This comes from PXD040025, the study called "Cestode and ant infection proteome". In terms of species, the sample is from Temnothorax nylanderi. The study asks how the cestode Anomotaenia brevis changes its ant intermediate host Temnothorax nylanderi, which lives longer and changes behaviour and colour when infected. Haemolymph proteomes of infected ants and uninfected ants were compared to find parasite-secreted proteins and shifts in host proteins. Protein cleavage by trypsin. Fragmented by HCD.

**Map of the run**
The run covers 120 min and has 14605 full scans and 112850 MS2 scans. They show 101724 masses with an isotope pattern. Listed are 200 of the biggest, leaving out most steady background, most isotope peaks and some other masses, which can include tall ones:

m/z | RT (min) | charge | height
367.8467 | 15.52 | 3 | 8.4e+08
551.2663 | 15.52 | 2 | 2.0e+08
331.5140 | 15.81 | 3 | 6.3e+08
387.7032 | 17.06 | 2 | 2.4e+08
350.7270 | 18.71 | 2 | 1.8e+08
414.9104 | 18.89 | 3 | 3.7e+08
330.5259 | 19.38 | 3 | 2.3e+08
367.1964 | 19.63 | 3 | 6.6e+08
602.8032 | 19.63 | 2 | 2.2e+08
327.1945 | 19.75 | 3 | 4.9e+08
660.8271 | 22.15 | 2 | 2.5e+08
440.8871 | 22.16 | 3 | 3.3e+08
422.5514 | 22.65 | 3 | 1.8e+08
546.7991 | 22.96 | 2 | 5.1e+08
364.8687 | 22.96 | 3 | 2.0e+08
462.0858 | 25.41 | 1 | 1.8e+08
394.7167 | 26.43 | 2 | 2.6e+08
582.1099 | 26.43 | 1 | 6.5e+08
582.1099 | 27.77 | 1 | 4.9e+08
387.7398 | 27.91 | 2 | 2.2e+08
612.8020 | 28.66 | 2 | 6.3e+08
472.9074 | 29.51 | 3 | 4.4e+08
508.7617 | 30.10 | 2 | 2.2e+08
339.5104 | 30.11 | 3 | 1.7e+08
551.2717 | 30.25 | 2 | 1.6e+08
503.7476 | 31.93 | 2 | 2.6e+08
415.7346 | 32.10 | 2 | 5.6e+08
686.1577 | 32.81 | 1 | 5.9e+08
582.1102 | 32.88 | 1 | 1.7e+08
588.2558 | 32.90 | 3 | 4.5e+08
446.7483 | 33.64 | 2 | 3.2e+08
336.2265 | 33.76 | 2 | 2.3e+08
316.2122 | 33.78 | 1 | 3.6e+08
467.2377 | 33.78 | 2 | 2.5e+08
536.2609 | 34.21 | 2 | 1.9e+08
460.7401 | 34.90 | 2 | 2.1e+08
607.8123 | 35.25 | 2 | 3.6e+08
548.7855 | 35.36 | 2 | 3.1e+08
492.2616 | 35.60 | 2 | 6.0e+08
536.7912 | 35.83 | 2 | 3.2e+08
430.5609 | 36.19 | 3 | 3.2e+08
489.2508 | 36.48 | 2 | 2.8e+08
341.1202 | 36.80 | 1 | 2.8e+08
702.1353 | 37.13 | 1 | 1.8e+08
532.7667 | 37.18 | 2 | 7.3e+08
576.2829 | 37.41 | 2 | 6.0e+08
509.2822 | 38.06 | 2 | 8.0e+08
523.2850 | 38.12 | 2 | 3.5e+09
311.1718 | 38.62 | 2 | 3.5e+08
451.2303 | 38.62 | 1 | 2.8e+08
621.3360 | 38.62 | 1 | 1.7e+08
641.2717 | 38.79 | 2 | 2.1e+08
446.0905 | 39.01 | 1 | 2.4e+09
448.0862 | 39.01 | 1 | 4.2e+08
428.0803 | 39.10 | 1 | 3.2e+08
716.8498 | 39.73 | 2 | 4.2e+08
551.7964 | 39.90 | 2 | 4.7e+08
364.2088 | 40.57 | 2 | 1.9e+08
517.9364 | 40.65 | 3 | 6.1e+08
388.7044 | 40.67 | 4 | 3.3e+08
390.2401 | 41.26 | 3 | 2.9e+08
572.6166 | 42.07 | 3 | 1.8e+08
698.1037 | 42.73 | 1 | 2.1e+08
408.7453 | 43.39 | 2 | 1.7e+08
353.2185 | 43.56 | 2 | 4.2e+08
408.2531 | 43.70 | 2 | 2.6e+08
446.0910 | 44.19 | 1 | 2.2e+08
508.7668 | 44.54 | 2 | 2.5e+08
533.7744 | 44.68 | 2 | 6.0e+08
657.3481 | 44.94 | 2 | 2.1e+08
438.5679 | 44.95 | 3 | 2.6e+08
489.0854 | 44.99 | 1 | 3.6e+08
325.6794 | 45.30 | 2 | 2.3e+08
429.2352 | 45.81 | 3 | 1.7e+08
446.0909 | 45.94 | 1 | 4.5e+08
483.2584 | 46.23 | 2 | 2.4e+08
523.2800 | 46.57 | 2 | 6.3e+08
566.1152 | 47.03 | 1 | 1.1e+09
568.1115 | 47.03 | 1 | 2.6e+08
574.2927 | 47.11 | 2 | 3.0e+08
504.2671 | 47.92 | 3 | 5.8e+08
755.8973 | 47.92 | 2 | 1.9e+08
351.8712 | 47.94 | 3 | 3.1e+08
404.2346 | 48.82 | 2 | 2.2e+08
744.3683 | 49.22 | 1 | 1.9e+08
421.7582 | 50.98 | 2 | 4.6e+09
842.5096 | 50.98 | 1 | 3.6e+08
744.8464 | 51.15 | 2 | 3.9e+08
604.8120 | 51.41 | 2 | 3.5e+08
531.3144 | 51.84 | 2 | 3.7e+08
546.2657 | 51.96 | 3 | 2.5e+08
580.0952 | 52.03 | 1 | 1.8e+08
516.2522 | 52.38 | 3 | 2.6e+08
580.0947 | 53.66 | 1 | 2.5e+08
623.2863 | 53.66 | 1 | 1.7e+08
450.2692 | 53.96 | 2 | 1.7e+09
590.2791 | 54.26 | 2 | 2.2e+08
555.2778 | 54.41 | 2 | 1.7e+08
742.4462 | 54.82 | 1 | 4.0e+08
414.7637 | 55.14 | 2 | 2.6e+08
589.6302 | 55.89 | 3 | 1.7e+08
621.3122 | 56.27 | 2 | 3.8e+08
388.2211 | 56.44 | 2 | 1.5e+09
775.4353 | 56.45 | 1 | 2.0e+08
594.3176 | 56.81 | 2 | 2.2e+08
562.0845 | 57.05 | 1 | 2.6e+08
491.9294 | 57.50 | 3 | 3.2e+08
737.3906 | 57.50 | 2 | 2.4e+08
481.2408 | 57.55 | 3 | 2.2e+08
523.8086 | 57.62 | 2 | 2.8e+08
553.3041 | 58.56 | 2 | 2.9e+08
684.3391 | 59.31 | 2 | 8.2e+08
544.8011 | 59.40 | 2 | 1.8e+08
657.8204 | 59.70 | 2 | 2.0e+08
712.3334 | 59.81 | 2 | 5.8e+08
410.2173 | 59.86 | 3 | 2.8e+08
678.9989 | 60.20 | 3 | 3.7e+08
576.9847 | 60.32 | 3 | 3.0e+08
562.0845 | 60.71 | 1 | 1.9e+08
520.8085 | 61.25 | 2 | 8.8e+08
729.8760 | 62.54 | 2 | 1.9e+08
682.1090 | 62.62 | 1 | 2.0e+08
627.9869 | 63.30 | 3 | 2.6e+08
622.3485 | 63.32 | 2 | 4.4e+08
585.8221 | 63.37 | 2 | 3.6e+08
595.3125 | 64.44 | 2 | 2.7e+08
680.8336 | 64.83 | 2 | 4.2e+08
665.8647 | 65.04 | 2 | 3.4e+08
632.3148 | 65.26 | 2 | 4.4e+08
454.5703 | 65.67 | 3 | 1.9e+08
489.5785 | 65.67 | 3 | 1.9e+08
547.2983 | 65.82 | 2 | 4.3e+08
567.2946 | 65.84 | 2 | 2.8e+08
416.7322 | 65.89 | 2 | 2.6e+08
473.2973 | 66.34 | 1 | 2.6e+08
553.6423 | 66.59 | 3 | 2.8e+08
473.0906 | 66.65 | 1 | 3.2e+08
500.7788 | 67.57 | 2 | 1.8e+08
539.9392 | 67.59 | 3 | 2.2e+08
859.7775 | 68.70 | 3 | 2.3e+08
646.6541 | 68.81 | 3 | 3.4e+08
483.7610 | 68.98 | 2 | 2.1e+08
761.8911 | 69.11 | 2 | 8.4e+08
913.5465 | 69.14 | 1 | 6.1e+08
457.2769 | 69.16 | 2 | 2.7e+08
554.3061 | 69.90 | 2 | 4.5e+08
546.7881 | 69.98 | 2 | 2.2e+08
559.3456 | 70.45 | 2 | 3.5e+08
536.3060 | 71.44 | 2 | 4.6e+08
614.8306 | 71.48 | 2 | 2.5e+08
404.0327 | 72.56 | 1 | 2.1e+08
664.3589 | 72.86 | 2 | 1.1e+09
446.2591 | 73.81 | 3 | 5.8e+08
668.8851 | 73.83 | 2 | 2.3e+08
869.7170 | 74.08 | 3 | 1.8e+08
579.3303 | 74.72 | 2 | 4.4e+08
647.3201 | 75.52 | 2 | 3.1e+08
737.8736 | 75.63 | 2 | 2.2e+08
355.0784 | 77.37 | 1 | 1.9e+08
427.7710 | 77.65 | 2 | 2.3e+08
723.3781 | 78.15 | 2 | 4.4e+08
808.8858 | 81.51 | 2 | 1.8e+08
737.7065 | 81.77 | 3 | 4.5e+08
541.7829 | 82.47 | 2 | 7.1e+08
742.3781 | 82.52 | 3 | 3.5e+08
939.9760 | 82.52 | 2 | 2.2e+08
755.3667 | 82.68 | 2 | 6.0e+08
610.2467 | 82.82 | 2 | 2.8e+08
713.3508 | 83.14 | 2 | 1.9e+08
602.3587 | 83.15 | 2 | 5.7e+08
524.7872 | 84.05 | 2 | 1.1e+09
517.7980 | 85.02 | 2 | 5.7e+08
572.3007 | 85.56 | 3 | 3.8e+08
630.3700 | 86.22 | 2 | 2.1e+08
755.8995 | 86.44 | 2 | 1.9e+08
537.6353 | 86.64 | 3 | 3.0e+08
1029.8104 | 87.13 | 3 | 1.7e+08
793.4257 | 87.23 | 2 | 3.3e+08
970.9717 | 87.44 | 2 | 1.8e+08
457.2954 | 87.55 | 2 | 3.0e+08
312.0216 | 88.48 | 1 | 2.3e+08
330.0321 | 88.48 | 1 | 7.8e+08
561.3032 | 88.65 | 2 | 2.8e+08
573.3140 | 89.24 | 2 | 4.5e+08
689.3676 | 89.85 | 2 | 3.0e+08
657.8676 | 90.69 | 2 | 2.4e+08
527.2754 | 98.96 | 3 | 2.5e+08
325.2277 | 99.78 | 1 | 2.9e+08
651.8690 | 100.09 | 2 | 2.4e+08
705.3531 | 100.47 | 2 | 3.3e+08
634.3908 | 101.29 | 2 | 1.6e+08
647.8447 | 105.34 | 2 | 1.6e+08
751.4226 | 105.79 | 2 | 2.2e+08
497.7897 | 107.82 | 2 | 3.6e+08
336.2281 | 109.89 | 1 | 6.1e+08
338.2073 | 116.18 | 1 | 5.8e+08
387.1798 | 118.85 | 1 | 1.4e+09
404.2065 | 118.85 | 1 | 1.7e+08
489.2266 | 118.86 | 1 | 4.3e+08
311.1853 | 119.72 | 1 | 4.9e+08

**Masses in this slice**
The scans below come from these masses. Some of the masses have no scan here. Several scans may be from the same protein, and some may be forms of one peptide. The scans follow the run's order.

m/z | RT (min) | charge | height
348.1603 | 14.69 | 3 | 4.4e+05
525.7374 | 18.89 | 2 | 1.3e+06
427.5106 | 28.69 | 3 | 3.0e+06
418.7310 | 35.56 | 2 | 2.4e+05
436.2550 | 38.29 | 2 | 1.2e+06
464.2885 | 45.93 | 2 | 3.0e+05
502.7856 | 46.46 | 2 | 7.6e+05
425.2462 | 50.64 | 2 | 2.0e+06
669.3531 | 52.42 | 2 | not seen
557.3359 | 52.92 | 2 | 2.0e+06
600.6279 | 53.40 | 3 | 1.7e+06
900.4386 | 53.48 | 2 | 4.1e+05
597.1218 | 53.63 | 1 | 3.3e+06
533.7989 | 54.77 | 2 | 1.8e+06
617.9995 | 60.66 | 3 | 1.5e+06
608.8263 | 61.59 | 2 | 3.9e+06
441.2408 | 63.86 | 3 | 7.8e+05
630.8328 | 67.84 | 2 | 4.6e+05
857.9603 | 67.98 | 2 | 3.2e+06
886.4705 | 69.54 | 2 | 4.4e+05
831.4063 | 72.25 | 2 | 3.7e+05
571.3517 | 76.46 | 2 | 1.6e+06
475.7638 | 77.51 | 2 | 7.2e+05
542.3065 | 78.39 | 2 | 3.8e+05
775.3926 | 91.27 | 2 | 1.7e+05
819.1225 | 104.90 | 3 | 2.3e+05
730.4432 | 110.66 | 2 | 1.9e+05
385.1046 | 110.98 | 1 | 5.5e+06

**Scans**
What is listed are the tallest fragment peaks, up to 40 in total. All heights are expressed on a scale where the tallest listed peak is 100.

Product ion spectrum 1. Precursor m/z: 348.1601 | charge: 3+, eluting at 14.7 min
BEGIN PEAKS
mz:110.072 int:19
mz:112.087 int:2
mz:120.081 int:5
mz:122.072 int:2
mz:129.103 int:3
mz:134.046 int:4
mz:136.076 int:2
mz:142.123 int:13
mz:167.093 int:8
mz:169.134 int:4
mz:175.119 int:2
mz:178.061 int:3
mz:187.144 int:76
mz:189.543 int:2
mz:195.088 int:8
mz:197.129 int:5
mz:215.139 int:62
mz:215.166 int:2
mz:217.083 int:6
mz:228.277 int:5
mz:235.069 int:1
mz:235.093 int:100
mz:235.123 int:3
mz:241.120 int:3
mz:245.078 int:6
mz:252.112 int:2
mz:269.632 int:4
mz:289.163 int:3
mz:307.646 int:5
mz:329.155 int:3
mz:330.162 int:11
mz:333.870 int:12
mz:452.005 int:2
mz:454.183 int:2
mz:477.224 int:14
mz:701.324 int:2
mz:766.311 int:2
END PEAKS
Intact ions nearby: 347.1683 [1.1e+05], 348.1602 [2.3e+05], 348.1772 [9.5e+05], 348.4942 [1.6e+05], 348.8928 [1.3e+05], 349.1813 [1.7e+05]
Candidate sequences:
1) GHFSHGMNR (99%)
From: Uncharacterized protein LOC112456478 (LOC112456478, A0A6J1PZI2, Temnothorax curvispinosus)
Identified fragments: immonium H (110.072) | immonium R-NH3 (112.087) | immonium F (120.081) | a2 (167.093) | y1 (175.119) | b2 (195.088) | y2 (289.163) | y5 2+ (307.646) | y8 3+ (329.155) | y4 (477.224) | y6 (701.324)

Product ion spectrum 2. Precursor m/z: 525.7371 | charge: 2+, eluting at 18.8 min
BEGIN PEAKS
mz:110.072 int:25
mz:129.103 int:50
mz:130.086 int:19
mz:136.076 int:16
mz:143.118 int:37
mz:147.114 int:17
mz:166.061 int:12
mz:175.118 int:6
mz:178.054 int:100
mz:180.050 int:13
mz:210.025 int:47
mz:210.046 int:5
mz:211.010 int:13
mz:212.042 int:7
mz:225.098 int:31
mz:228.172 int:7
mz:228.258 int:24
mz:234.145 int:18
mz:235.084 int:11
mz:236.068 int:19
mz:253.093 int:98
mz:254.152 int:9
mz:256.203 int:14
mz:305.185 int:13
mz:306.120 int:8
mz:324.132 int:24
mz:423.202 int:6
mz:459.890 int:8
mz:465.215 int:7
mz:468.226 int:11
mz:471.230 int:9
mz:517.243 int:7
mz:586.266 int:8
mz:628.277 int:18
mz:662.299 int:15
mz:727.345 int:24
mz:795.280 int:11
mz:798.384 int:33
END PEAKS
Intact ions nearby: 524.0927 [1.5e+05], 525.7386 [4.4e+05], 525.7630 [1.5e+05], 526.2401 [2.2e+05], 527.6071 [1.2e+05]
Candidate sequences:
1) DHAVYC(cam)ASK (99%)
From: Uncharacterized protein (DBV15_10070, A0A4S2L2C4, Temnothorax longispinosus)
Identified fragments: immonium H (110.072) | y1-H2O (129.103) | y1-NH3 (130.086) | immonium Y (136.076) | y1 (147.114) | a2 (225.098) | y2 (234.145) | b2-H2O (235.084) | b2 (253.093) | y3 (305.185) | b3-H2O (306.120) | b3 (324.132) | b4 (423.202) | y4 (465.215) | y8 2+ (468.226) | b5 (586.266) | y5 (628.277) | y6 (727.345) | y7 (798.384)

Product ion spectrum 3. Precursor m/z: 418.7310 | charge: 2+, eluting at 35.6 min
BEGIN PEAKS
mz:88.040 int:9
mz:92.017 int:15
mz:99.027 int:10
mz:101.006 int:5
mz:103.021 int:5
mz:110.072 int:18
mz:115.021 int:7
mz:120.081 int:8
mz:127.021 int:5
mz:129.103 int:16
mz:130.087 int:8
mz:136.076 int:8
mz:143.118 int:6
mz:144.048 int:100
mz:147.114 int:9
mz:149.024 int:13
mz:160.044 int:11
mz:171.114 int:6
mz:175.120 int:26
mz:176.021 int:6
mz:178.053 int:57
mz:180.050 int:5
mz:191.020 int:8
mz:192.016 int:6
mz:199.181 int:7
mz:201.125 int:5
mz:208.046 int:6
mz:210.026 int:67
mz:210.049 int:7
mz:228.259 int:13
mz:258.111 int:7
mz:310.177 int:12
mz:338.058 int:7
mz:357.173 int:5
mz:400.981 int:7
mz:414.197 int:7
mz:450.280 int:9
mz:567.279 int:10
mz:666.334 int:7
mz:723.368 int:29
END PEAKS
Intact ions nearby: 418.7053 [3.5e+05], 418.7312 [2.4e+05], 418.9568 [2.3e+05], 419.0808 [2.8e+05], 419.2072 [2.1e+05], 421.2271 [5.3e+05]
Candidate sequences:
1) LGVEQYK (90%)
From: Tubulin polymerization-promoting protein homolog (LOC112467746, A0A6J1RHV6, Temnothorax curvispinosus)
Identified fragments: y1-H2O (129.103) | y1-NH3 (130.087) | immonium Y (136.076) | a2 (143.118) | y1 (147.114) | b2 (171.114) | y2 (310.177) | y4 (567.279) | y6 (723.368)

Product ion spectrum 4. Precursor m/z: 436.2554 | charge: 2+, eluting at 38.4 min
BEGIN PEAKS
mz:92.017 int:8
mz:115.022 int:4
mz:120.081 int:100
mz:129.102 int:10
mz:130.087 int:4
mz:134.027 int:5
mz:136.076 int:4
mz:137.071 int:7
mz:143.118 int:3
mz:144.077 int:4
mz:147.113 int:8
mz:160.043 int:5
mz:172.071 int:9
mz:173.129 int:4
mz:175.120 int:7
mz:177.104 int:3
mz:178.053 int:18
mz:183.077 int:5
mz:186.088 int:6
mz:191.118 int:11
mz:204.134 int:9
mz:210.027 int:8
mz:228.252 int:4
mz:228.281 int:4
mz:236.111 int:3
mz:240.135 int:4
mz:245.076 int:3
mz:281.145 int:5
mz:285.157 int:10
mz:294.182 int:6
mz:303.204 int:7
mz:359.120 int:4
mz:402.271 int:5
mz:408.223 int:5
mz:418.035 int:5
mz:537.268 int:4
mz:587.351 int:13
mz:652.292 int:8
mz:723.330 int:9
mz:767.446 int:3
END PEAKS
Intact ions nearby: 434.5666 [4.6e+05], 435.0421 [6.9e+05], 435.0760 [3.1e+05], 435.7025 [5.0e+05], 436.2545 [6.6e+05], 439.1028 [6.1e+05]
Candidate sequences:
1) NGLGQVVGK (99%)
From: Uncharacterized protein LOC112456478 (LOC112456478, A0A6J1PZI2, Temnothorax curvispinosus)
Identified fragments: y1-H2O (129.102) | y1-NH3 (130.087) | a2 (144.077) | y1 (147.113) | b2 (172.071) | y2 (204.134) | b3 (285.157) | y6 2+ (294.182) | y3 (303.204) | y4 (402.271) | y6 (587.351)
Probably co-isolated: FADENFK (2+), giving y3 (408.223) | y4 (537.268) | y5 (652.292) | y6 (723.330)

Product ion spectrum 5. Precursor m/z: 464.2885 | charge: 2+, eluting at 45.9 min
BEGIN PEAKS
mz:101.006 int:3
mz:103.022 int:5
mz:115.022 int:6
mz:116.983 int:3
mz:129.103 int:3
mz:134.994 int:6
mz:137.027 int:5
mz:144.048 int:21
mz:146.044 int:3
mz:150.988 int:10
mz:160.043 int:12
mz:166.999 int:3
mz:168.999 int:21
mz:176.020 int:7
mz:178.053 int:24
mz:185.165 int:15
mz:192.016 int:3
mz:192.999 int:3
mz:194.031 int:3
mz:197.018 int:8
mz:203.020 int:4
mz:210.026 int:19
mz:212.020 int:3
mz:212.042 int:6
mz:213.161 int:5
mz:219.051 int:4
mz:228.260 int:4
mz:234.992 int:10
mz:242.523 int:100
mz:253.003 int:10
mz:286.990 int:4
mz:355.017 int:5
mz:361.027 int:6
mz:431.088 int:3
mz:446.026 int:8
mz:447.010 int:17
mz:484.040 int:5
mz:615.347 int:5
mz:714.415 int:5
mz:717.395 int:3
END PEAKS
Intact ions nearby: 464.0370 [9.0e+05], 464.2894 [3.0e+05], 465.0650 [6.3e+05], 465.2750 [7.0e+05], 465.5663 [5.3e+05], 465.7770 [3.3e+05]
Candidate sequences:
1) VLVGPNVTK via the M+1 peak (50%)
2) something else (50%)
From: Fatty-acid amide hydrolase 2 (DBV15_02062, A0A4S2KLE8, Temnothorax longispinosus), if the peptide is right
Identified fragments: y1-H2O (129.103) | a2 (185.165) | b2 (213.161) | y6 (615.347) | y7 (714.415)

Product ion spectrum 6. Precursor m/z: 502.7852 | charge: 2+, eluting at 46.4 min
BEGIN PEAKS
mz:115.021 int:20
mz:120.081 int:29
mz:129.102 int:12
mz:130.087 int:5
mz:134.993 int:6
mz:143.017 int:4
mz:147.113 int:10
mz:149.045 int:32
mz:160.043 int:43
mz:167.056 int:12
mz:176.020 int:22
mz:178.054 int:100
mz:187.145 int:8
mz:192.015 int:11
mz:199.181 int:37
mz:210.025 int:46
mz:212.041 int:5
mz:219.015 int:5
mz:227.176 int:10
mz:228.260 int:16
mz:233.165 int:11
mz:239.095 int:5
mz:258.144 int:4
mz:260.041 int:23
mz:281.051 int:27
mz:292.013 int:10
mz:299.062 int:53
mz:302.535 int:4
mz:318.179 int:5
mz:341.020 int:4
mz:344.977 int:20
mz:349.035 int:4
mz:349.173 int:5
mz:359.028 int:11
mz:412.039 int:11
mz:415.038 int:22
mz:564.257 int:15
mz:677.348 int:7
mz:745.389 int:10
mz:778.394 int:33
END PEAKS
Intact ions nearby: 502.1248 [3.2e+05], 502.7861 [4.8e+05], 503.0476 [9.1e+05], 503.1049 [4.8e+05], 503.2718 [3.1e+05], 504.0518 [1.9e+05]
Candidate sequences:
1) LITLSQSDK (99%)
From: Tubulin polymerization-promoting protein homolog (LOC112467746, A0A6J1RHV6, Temnothorax curvispinosus)
Identified fragments: y1-H2O (129.102) | y1-NH3 (130.087) | y1 (147.113) | a2 (199.181) | b2 (227.176) | y3 (349.173) | y5 (564.257) | y6 (677.348) | y7 (778.394)

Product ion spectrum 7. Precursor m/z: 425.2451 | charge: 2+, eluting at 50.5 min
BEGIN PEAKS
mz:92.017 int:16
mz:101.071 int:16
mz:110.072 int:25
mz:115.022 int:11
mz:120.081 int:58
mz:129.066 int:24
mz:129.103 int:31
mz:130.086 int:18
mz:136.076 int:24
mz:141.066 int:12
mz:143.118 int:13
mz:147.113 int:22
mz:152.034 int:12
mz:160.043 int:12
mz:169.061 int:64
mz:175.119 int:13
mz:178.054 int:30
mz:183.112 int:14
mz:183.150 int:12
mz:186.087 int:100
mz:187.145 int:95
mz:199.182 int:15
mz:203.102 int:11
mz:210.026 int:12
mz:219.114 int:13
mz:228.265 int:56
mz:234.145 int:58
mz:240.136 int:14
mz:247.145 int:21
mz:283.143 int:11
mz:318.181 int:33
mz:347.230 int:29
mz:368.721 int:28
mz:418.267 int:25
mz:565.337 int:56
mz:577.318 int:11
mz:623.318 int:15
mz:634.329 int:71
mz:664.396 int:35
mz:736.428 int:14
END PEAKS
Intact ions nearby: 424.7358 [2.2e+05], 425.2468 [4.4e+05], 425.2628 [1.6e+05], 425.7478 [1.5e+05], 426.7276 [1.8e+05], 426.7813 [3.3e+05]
Candidate sequences:
1) GQVFAISK (99%)
From: Uncharacterized protein (DBV15_10070, A0A4S2L2C4, Temnothorax longispinosus)
Identified fragments: immonium Q (101.071) | immonium F (120.081) | y1-H2O (129.103) | y1-NH3 (130.086) | y1 (147.113) | b2-NH3 (169.061) | b2 (186.087) | internal-FA (219.114) | y2 (234.145) | internal-VF (247.145) | internal-VFA (318.181) | y3 (347.230) | y4 (418.267) | y5 (565.337)

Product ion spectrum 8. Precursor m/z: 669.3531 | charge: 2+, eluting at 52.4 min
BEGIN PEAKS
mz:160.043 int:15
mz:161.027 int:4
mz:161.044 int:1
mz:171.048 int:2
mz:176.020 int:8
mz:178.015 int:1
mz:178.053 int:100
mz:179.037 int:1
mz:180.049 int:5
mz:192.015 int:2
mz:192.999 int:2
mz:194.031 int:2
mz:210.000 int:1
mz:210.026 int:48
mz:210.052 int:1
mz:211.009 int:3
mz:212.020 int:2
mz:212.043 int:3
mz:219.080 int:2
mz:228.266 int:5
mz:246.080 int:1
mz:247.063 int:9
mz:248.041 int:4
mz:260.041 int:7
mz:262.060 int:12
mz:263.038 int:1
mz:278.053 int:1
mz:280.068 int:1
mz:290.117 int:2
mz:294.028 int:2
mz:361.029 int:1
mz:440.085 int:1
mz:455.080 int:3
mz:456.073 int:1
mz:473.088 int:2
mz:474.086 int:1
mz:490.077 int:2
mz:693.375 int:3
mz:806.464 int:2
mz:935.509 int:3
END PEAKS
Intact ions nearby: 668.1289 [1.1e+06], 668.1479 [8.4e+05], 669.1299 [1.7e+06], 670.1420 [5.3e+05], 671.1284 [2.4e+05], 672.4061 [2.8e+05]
Candidate sequences:
1) AM(ox)ALELGPHNIR (90%)
From: Uncharacterized protein (DBV15_10070, A0A4S2L2C4, Temnothorax longispinosus)
Identified fragments: b2 (219.080) | b3 (290.117) | y6 (693.375) | y7 (806.464) | y8 (935.509)

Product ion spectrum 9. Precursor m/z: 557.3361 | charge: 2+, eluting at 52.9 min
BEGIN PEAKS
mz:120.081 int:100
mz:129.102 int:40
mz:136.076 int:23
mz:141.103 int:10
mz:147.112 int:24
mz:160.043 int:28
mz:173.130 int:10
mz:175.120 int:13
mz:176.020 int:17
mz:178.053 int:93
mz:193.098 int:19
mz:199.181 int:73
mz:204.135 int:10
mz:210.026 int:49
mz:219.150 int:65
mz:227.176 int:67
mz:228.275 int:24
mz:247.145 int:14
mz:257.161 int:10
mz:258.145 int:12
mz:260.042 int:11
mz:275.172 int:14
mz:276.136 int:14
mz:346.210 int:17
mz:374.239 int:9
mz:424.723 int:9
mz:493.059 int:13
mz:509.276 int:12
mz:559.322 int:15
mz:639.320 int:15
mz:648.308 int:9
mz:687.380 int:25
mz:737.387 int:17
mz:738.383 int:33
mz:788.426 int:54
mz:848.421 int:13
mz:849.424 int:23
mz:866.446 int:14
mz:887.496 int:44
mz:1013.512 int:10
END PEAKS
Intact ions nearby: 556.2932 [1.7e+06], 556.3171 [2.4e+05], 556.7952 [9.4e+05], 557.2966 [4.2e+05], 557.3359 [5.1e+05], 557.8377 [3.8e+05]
Candidate sequences:
1) ILVTGAGQGIGK (99%)
From: Uncharacterized protein (DBV15_10070, A0A4S2L2C4, Temnothorax longispinosus)
Identified fragments: y1-H2O (129.102) | y1 (147.112) | a2 (199.181) | y2 (204.135) | b2 (227.176) | internal-VTG (258.145) | y4 (374.239) | y6 (559.322) | y8 (687.380) | y9 (788.426) | y10 (887.496)

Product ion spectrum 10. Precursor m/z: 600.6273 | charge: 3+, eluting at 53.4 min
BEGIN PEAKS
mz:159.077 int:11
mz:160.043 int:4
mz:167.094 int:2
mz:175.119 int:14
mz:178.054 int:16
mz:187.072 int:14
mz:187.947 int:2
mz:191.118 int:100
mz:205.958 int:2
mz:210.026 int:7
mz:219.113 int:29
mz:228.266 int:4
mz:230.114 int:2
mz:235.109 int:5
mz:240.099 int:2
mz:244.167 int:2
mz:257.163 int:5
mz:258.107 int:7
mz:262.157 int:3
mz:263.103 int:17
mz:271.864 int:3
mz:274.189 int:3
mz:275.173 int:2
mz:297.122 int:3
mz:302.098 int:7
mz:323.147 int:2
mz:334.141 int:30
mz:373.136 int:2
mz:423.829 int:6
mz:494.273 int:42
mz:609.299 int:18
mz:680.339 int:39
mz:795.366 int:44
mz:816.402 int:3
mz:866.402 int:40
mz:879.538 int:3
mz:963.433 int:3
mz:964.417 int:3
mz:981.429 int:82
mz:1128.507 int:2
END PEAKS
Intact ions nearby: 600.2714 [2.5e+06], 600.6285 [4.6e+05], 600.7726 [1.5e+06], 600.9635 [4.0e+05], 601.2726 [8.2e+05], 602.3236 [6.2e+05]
Candidate sequences:
1) ADALQQGATQFEQHAGK (90%)
From: Synaptobrevin-1-like (LOC112456463, A0A6J1PY36, Temnothorax curvispinosus)
Identified fragments: a2 (159.077) | b2 (187.072) | a3 (230.114) | b3-H2O (240.099) | y3-H2O (257.163) | b3 (258.107) | y3 (275.173) | b6-H2O (609.299) | y7 (816.402)

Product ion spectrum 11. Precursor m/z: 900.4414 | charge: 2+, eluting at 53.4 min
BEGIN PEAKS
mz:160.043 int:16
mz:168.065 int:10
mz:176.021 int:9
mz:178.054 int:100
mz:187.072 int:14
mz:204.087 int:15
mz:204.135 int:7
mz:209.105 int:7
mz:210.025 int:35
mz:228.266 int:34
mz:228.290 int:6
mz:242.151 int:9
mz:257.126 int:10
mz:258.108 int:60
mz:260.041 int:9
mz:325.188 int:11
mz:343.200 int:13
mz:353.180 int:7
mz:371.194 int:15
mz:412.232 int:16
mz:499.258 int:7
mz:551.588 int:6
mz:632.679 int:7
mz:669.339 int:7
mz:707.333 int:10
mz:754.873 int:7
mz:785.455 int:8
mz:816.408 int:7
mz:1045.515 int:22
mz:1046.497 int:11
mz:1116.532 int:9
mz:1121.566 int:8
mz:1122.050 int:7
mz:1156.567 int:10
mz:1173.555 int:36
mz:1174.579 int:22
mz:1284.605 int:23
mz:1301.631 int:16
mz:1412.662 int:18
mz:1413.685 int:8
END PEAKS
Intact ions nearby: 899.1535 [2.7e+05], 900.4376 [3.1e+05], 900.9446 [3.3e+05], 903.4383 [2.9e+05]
The same neutral mass as scan 10, at another charge and at about the same time. The peaks in common include scan 10's b2, b3 and y7.
Candidate sequences:
1) ADALQQGATQFEQHAGK (99%)
From: Synaptobrevin-1-like (LOC112456463, A0A6J1PY36, Temnothorax curvispinosus)
Identified fragments: b2 (187.072) | y2 (204.135) | internal-HA (209.105) | internal-LQ (242.151) | internal-QQ (257.126) | b3 (258.108) | a4 (343.200) | b4-H2O (353.180) | b4 (371.194) | y4 (412.232) | b5 (499.258) | y6 (669.339) | y7 (816.408) | y9 (1045.515) | y10 (1116.532) | y11 (1173.555) | y12-NH3 (1284.605) | y12 (1301.631) | y13-NH3 (1412.662)

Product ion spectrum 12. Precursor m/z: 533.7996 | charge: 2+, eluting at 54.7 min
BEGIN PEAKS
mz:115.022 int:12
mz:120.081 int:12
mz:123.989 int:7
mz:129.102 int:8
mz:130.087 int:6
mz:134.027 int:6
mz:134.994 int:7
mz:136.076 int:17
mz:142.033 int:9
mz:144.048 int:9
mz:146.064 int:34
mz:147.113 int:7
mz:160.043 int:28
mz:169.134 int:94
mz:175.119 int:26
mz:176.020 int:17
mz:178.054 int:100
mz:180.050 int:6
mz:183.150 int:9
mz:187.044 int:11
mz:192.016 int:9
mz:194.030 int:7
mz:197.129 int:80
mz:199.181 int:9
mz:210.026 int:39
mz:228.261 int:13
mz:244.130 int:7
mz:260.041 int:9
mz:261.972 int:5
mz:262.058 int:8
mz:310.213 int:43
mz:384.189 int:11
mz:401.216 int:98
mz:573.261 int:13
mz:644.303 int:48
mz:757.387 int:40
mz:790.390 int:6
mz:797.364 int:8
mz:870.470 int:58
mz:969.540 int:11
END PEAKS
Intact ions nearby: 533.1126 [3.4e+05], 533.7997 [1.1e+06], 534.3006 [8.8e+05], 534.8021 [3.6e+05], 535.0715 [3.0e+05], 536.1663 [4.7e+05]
Candidate sequences:
1) PVLIAGDPER (99%)
From: Uncharacterized protein LOC112456478 (LOC112456478, A0A6J1PZI2, Temnothorax curvispinosus)
Identified fragments: a2 (169.134) | y1 (175.119) | b2 (197.129) | b3 (310.213) | y3-NH3 (384.189) | y3 (401.216) | y5 (573.261) | y6 (644.303) | y7 (757.387) | y8 (870.470) | y9 (969.540)

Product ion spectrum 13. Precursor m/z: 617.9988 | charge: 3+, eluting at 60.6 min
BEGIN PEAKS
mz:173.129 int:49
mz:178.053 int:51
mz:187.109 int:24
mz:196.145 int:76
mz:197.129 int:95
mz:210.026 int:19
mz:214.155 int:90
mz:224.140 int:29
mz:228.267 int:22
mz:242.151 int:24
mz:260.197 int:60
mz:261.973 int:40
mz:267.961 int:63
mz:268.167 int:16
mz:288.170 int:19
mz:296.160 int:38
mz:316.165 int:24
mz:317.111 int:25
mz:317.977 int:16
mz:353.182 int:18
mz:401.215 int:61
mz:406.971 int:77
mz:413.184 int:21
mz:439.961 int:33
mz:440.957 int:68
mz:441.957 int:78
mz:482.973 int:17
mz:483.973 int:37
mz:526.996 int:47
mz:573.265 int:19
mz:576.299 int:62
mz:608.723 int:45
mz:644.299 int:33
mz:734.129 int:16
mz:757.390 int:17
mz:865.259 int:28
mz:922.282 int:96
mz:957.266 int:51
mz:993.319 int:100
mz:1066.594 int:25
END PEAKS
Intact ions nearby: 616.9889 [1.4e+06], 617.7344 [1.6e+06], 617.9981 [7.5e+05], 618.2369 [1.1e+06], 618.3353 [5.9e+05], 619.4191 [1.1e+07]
Against scan 12, this peptide measures about 785.39 Da heavier. The peaks in common include that scan's y3, y5, y6 and y7.
Candidate sequences:
1) SLPSSGEKPVLIAGDPER (90%)
From: Uncharacterized protein LOC112456478 (LOC112456478, A0A6J1PZI2, Temnothorax curvispinosus)
Identified fragments: a2 (173.129) | y3 (401.215) | y5 (573.265) | y6 (644.299) | y7 (757.390) | y10 (1066.594)

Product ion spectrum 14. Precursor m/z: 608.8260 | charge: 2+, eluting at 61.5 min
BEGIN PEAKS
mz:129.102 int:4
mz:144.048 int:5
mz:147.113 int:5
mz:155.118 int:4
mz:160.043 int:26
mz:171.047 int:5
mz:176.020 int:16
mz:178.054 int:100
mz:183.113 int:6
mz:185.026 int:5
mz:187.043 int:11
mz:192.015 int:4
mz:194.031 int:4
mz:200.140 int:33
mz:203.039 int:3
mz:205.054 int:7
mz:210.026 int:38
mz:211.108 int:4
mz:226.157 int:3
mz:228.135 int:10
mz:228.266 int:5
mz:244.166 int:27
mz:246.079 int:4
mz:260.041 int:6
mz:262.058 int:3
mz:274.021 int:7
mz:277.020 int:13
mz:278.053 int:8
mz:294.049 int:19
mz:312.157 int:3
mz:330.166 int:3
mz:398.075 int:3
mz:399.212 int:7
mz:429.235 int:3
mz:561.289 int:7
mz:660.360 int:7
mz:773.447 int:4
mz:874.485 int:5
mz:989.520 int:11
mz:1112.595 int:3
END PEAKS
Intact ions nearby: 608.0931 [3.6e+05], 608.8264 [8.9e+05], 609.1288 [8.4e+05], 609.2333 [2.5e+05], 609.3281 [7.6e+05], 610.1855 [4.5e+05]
Candidate sequences:
1) NLDTLVTTDPK (99%)
From: Uncharacterized protein (DBV15_10070, A0A4S2L2C4, Temnothorax longispinosus)
Identified fragments: y1-H2O (129.102) | y1 (147.113) | a2 (200.140) | b2-NH3 (211.108) | y2-H2O (226.157) | b2 (228.135) | y2 (244.166) | internal-LDT-H2O (312.157) | internal-LDT (330.166) | y8-NH3 2+ (429.235) | y5 (561.289) | y6 (660.360) | y7 (773.447) | y8 (874.485) | y9 (989.520)

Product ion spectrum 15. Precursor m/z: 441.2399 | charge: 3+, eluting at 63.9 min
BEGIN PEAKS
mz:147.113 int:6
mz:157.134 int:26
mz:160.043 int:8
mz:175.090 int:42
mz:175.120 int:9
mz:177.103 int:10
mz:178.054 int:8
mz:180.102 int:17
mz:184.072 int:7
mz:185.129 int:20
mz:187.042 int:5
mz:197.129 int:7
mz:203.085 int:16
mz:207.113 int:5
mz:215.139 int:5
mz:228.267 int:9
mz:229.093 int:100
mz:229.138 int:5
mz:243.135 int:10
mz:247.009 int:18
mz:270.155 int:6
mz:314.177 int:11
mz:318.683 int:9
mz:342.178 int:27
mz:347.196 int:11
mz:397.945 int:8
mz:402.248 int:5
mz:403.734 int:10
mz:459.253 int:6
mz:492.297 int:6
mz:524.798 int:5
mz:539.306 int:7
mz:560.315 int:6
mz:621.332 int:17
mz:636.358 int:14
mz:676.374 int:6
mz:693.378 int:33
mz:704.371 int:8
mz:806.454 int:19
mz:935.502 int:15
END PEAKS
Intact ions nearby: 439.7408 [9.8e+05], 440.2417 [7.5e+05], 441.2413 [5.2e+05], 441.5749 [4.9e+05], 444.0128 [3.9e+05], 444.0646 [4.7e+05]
Compared with scan 8, the neutral mass is about 15.99 Da lighter. Recurring here: scan 8's y6, y7 and y8. Moved by the same mass: that scan's b2 to 203.085.
Candidate sequences:
1) AMALELGPHNIR (99%)
From: Uncharacterized protein (DBV15_10070, A0A4S2L2C4, Temnothorax longispinosus)
Identified fragments: a2 (175.090) | y1 (175.120) | b2 (203.085) | y4 2+ (270.155) | y5 2+ (318.683) | y6 2+ (347.196) | y3 (402.248) | y7 2+ (403.734) | y8-H2O 2+ (459.253) | y9 2+ (524.798) | y4 (539.306) | y10 2+ (560.315) | y5 (636.358) | y6 (693.378) | y7 (806.454) | y8 (935.502)

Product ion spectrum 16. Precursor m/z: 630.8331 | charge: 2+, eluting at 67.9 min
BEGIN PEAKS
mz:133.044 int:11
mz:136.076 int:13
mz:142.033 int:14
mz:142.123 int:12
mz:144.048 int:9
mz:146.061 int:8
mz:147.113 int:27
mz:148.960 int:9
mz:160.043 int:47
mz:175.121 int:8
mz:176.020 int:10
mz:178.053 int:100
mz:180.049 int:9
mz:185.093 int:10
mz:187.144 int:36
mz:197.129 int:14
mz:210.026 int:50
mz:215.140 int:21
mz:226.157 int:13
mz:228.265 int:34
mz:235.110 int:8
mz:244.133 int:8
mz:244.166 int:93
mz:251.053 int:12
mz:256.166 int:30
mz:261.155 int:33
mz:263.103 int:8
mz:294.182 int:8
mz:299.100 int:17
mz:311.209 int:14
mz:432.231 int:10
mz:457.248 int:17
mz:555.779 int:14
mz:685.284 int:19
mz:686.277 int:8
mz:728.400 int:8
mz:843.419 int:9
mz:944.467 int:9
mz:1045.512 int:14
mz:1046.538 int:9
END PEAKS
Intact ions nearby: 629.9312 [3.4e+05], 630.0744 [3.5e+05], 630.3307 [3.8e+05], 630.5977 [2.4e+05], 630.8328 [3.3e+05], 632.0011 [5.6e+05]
Candidate sequences:
1) ITTTDTGIYFK via the M+1 peak (99%)
From: Tubulin polymerization-promoting protein homolog (LOC112467746, A0A6J1RHV6, Temnothorax curvispinosus)
Identified fragments: immonium Y (136.076) | y1 (147.113) | a2 (187.144) | b2-H2O (197.129) | b2 (215.140) | y2 (294.182) | y3 (457.248) | y6 (728.400) | y7 (843.419) | y8 (944.467) | y9 (1045.512)

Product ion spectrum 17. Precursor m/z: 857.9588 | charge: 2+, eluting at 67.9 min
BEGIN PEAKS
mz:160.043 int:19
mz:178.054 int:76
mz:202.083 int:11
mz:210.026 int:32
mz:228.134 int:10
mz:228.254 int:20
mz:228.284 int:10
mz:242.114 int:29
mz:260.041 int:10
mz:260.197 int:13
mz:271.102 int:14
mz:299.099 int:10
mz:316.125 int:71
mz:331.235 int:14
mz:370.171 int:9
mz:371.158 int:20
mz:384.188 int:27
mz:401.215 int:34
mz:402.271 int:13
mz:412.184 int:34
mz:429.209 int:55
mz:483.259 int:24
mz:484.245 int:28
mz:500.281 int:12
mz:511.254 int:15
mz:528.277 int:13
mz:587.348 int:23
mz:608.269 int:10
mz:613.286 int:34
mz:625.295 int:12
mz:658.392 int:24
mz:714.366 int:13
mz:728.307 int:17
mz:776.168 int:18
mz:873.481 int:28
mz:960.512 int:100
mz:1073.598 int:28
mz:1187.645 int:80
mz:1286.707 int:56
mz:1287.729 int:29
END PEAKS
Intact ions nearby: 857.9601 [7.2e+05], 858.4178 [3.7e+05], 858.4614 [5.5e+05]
Candidate sequences:
1) SGGNIVNISSQAGQAALK (99%)
From: Uncharacterized protein (DBV15_10070, A0A4S2L2C4, Temnothorax longispinosus)
Identified fragments: b3 (202.083) | internal-NI (228.134) | y2 (260.197) | b4-NH3 (299.099) | b4 (316.125) | y3 (331.235) | a5 (401.215) | y4 (402.271) | b5-NH3 (412.184) | b5 (429.209) | a6 (500.281) | b6-NH3 (511.254) | b6 (528.277) | y6 (587.348) | b7-NH3 (625.295) | y7 (658.392) | y9 (873.481) | y10 (960.512) | y11 (1073.598) | y12 (1187.645) | y13 (1286.707)

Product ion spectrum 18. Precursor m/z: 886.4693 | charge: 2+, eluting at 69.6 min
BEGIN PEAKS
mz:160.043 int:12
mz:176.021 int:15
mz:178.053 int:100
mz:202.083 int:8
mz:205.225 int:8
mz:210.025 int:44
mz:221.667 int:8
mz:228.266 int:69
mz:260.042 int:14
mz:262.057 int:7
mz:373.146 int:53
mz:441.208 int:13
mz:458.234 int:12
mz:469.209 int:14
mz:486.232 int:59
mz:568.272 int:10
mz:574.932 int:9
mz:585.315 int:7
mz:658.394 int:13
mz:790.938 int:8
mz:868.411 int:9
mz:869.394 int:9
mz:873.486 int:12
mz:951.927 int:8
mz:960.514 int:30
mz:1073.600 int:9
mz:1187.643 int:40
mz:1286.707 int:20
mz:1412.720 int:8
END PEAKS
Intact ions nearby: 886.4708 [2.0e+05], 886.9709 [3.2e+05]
Candidate sequences:
1) (cam)-SGGNIVNISSQAGQAALK (30%)
2) something else (70%)
From: Uncharacterized protein (DBV15_10070, A0A4S2L2C4, Temnothorax longispinosus), if the peptide is right
Identified fragments: b2 (202.083) | b4 (373.146) | a5 (458.234) | b5-NH3 (469.209) | b5 (486.232) | b6-NH3 (568.272) | y12-H2O 2+ (585.315) | y7 (658.394) | y9 (873.486) | y10 (960.514) | y11 (1073.600) | y12 (1187.643) | y13 (1286.707)

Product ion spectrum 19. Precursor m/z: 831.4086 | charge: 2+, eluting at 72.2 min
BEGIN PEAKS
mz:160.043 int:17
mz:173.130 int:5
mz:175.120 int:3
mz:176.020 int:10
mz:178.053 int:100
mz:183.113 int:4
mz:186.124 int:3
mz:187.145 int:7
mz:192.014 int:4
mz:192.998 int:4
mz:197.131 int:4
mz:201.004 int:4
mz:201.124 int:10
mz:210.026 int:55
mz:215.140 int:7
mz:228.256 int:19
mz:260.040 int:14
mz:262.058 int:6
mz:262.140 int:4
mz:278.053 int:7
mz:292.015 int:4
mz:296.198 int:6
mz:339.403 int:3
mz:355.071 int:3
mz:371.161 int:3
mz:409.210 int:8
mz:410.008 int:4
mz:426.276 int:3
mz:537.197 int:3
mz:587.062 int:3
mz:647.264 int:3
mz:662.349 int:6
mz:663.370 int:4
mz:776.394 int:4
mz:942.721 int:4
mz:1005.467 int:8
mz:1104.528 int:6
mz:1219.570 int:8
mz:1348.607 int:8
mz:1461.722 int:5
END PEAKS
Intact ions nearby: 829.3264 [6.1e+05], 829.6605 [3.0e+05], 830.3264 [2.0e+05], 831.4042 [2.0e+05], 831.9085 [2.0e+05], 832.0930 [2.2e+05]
Candidate sequences:
1) VTIEDVNDNGPVFDK (99%)
From: DE-cadherin isoform X1 (LOC112461971, A0A6J1QL99, Temnothorax curvispinosus)
Identified fragments: a2 (173.130) | b2-H2O (183.113) | b2 (201.124) | y2 (262.140) | b3-H2O (296.198) | y3 (409.210) | y6 (662.349) | y7 (776.394) | y9 (1005.467) | y10 (1104.528) | y11 (1219.570) | y12 (1348.607)

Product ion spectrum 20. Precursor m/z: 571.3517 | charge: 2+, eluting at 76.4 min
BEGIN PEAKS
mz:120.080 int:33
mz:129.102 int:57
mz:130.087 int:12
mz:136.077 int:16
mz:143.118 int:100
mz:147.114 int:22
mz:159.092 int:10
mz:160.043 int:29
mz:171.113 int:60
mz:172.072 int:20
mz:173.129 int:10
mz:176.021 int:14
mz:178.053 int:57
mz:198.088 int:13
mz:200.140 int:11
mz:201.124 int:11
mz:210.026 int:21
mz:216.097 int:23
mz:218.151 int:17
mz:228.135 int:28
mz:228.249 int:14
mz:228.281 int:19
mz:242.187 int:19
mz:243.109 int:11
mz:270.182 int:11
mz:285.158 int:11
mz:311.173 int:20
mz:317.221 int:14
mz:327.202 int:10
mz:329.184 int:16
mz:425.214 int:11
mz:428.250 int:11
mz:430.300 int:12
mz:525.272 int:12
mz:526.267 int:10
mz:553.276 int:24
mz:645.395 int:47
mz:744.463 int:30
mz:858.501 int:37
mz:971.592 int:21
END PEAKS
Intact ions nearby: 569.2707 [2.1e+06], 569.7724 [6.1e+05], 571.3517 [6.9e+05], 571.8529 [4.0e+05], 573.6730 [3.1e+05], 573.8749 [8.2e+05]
Candidate sequences:
1) AVLNVSQIVAK (99%)
From: Uncharacterized protein (DBV15_10070, A0A4S2L2C4, Temnothorax longispinosus)
Identified fragments: y1-H2O (129.102) | y1-NH3 (130.087) | a2 (143.118) | y1 (147.114) | b2 (171.113) | internal-SQ-H2O (198.088) | y2-H2O (200.140) | y2-NH3 (201.124) | internal-SQ (216.097) | y2 (218.151) | internal-LN (228.135) | internal-SQI-H2O (311.173) | y3 (317.221) | internal-VLN (327.202) | internal-SQI (329.184) | internal-VSQI (428.250) | y4 (430.300) | y6 (645.395) | y7 (744.463) | y8 (858.501) | y9 (971.592)

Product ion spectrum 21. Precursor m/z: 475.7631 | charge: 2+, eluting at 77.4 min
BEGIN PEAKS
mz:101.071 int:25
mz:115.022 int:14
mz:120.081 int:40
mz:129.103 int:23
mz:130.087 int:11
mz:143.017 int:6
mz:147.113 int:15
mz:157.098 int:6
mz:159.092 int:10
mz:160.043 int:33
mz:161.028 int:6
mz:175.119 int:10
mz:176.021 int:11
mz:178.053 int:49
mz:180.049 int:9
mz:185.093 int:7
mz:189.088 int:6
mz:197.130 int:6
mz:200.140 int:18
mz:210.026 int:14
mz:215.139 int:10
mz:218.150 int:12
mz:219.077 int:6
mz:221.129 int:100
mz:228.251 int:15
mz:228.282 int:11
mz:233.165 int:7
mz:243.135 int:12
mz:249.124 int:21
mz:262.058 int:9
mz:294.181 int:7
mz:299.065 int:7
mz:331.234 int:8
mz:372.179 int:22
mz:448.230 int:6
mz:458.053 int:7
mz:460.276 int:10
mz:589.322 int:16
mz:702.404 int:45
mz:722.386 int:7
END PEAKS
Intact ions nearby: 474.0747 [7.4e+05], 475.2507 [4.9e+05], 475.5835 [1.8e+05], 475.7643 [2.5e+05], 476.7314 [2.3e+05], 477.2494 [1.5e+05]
Candidate sequences:
1) TFLEELAK (99%)
From: Tubulin polymerization-promoting protein homolog (LOC112467746, A0A6J1RHV6, Temnothorax curvispinosus)
Identified fragments: immonium F (120.081) | y1-H2O (129.103) | y1-NH3 (130.087) | y1 (147.113) | y2-H2O (200.140) | internal-LE-CO (215.139) | y2 (218.150) | a2 (221.129) | internal-LE (243.135) | b2 (249.124) | y3 (331.234) | internal-LEE (372.179) | y4 (460.276) | y5 (589.322) | y6 (702.404)

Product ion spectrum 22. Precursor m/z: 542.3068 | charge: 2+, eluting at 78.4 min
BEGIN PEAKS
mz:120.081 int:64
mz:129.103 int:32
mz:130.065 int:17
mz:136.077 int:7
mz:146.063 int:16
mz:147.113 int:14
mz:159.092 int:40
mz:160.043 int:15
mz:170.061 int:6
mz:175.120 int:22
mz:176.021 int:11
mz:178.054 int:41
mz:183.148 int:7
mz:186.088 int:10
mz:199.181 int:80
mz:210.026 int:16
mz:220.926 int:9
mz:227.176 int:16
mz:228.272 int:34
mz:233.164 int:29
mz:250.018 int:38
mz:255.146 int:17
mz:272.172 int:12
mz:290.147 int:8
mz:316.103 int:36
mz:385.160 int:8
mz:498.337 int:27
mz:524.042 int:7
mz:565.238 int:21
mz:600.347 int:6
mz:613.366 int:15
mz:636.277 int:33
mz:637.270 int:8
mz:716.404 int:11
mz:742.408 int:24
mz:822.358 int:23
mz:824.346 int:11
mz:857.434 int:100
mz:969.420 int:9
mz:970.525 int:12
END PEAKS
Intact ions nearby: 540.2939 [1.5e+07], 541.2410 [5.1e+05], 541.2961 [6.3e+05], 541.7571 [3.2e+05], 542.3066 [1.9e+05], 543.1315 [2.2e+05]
Candidate sequences:
1) LIDEDILPR (99%)
From: Fatty-acid amide hydrolase 2 (DBV15_02062, A0A4S2KLE8, Temnothorax longispinosus)
Identified fragments: y1 (175.120) | a2 (199.181) | b2 (227.176) | y2-NH3 (255.146) | y2 (272.172) | y4 (498.337) | y5 (613.366) | y6 (742.408) | y7 (857.434) | y8 (970.525)

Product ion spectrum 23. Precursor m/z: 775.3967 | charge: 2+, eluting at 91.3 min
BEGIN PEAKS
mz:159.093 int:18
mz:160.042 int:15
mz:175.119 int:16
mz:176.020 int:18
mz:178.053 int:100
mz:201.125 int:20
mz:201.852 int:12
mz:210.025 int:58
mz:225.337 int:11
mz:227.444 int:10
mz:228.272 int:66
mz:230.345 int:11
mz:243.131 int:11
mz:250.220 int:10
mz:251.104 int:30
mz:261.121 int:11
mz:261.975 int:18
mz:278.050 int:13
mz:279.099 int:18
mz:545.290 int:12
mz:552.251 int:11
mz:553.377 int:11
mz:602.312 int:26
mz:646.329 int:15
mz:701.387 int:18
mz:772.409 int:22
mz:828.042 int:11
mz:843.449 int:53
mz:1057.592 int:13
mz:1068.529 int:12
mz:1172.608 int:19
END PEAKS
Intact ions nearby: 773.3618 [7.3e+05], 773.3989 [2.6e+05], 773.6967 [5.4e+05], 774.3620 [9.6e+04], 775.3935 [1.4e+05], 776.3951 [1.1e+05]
Candidate sequences:
1) DYVDTIAAVGPLC(cam)R (90%)
From: Fatty-acid amide hydrolase 2 (DBV15_02062, A0A4S2KLE8, Temnothorax longispinosus)
Identified fragments: y1 (175.119) | a2 (251.104) | b2 (279.099) | y4 (545.290) | y5 (602.312) | y6 (701.387) | y7 (772.409) | y8 (843.449) | y10 (1057.592) | y11 (1172.608)

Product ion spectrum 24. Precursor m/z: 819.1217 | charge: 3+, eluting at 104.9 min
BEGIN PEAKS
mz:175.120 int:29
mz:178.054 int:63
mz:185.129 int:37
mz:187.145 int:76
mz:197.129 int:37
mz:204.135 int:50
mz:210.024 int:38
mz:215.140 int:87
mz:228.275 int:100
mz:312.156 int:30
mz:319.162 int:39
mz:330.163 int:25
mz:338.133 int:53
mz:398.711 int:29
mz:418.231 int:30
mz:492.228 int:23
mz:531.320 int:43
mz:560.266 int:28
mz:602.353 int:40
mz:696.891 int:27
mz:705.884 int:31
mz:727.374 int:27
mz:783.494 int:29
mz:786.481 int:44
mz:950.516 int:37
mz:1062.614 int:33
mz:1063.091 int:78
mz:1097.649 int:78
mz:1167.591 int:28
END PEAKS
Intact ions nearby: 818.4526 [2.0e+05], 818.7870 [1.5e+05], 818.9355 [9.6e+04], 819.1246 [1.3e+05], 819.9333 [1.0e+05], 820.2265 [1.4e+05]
Candidate sequences:
1) ITDPAARPQIITDFQAIALVDGK via the M+2 peak (90%)
From: Uncharacterized protein LOC112456478 (LOC112456478, A0A6J1PZI2, Temnothorax curvispinosus)
Identified fragments: internal-AI (185.129) | a2 (187.145) | b2-H2O (197.129) | y2 (204.135) | b2 (215.140) | b3-H2O (312.156) | y3 (319.162) | b3 (330.163) | y4 (418.231) | y5 (531.320) | y6 (602.353) | b13 2+ (696.891) | y8 (786.481) | b9 (950.516) | y20 2+ (1062.614)

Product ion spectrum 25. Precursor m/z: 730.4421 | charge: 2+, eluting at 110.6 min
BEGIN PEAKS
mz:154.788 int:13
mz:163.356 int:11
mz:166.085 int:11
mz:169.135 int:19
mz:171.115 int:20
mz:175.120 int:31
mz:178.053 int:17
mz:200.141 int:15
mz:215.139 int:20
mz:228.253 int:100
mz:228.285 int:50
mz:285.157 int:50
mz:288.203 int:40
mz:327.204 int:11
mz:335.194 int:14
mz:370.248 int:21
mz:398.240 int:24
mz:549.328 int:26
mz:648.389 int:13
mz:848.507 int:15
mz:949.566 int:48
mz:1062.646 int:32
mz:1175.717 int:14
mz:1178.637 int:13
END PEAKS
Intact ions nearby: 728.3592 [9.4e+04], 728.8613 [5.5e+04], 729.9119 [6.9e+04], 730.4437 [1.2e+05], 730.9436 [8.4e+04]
Candidate sequences:
1) VANIITSLVTLTSK (99%)
From: Late endosomal/lysosomal adaptor and MAPK and MTOR activator 4 (LOC112458227, A0A6J1Q5L2, Temnothorax curvispinosus)
Identified fragments: b2 (171.115) | internal-IT (215.139) | b3 (285.157) | y3 (335.194) | a4 (370.248) | b4 (398.240) | y5 (549.328) | y6 (648.389) | y8 (848.507) | y9 (949.566) | y10 (1062.646) | y11 (1175.717)

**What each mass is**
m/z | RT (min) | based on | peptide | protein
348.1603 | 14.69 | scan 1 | GHFSHGMNR | Uncharacterized protein LOC112456478 (A0A6J1PZI2)
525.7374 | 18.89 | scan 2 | DHAVYC(cam)ASK | Uncharacterized protein (A0A4S2L2C4)
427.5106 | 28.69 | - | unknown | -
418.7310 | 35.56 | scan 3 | LGVEQYK | Tubulin polymerization-promoting protein homolog (A0A6J1RHV6)
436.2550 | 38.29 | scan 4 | NGLGQVVGK | Uncharacterized protein LOC112456478 (A0A6J1PZI2)
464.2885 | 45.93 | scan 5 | VLVGPNVTK via the M+1 peak (only a guess) | Fatty-acid amide hydrolase 2 (A0A4S2KLE8), if the peptide is right
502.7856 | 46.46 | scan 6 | LITLSQSDK | Tubulin polymerization-promoting protein homolog (A0A6J1RHV6)
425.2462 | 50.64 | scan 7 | GQVFAISK | Uncharacterized protein (A0A4S2L2C4)
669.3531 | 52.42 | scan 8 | AM(ox)ALELGPHNIR | Uncharacterized protein (A0A4S2L2C4)
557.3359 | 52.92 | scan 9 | ILVTGAGQGIGK | Uncharacterized protein (A0A4S2L2C4)
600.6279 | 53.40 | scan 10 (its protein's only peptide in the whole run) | ADALQQGATQFEQHAGK | Synaptobrevin-1-like (A0A6J1PY36) (rests on one peptide)
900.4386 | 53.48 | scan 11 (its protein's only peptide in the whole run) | ADALQQGATQFEQHAGK | Synaptobrevin-1-like (A0A6J1PY36) (rests on one peptide)
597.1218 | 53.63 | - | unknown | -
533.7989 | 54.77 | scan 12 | PVLIAGDPER | Uncharacterized protein LOC112456478 (A0A6J1PZI2)
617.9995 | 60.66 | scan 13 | SLPSSGEKPVLIAGDPER | Uncharacterized protein LOC112456478 (A0A6J1PZI2)
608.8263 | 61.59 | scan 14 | NLDTLVTTDPK | Uncharacterized protein (A0A4S2L2C4)
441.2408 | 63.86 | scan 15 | AMALELGPHNIR | Uncharacterized protein (A0A4S2L2C4)
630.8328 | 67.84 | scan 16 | ITTTDTGIYFK via the M+1 peak | Tubulin polymerization-promoting protein homolog (A0A6J1RHV6)
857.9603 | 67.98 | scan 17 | SGGNIVNISSQAGQAALK | Uncharacterized protein (A0A4S2L2C4)
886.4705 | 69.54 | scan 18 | (cam)-SGGNIVNISSQAGQAALK (only a guess) | Uncharacterized protein (A0A4S2L2C4), if the peptide is right
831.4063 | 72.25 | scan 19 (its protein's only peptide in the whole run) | VTIEDVNDNGPVFDK | DE-cadherin isoform X1 (A0A6J1QL99) (rests on one peptide)
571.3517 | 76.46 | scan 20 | AVLNVSQIVAK | Uncharacterized protein (A0A4S2L2C4)
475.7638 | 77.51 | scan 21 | TFLEELAK | Tubulin polymerization-promoting protein homolog (A0A6J1RHV6)
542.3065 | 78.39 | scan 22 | LIDEDILPR | Fatty-acid amide hydrolase 2 (A0A4S2KLE8)
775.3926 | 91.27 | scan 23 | DYVDTIAAVGPLC(cam)R | Fatty-acid amide hydrolase 2 (A0A4S2KLE8)
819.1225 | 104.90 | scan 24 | ITDPAARPQIITDFQAIALVDGK via the M+2 peak | Uncharacterized protein LOC112456478 (A0A6J1PZI2)
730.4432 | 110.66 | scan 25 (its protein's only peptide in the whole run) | VANIITSLVTLTSK | Late endosomal/lysosomal adaptor and MAPK and MTOR activator 4 (A0A6J1Q5L2) (rests on one peptide)
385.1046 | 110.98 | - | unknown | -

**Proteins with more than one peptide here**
- Scans 1, 4, 12, 13 and 24: 5 peptides of Uncharacterized protein LOC112456478 (LOC112456478, A0A6J1PZI2, Temnothorax curvispinosus). These scans cover residues 84-92, 104-135 and 342-359 of its 400 residues.
- Scans 2, 7, 8, 9, 14, 15, 17 and 20: 7 peptides of Uncharacterized protein (DBV15_10070, A0A4S2L2C4, Temnothorax longispinosus). These scans cover residues 811-822, 833-840, 844-854, 911-921, 928-954 and 963-974 of its 1045 residues. Scan 18 may belong here too.
- Scans 3, 6, 16 and 21: 4 peptides of Tubulin polymerization-promoting protein homolog (LOC112467746, A0A6J1RHV6, Temnothorax curvispinosus). These scans cover residues 88-96, 109-119 and 126-140 of its 226 residues.
- Scans 22 and 23: 2 peptides of Fatty-acid amide hydrolase 2 (DBV15_02062, A0A4S2KLE8, Temnothorax longispinosus). These scans cover residues 293-306 and 458-466 of its 574 residues. Scan 5 may belong here too.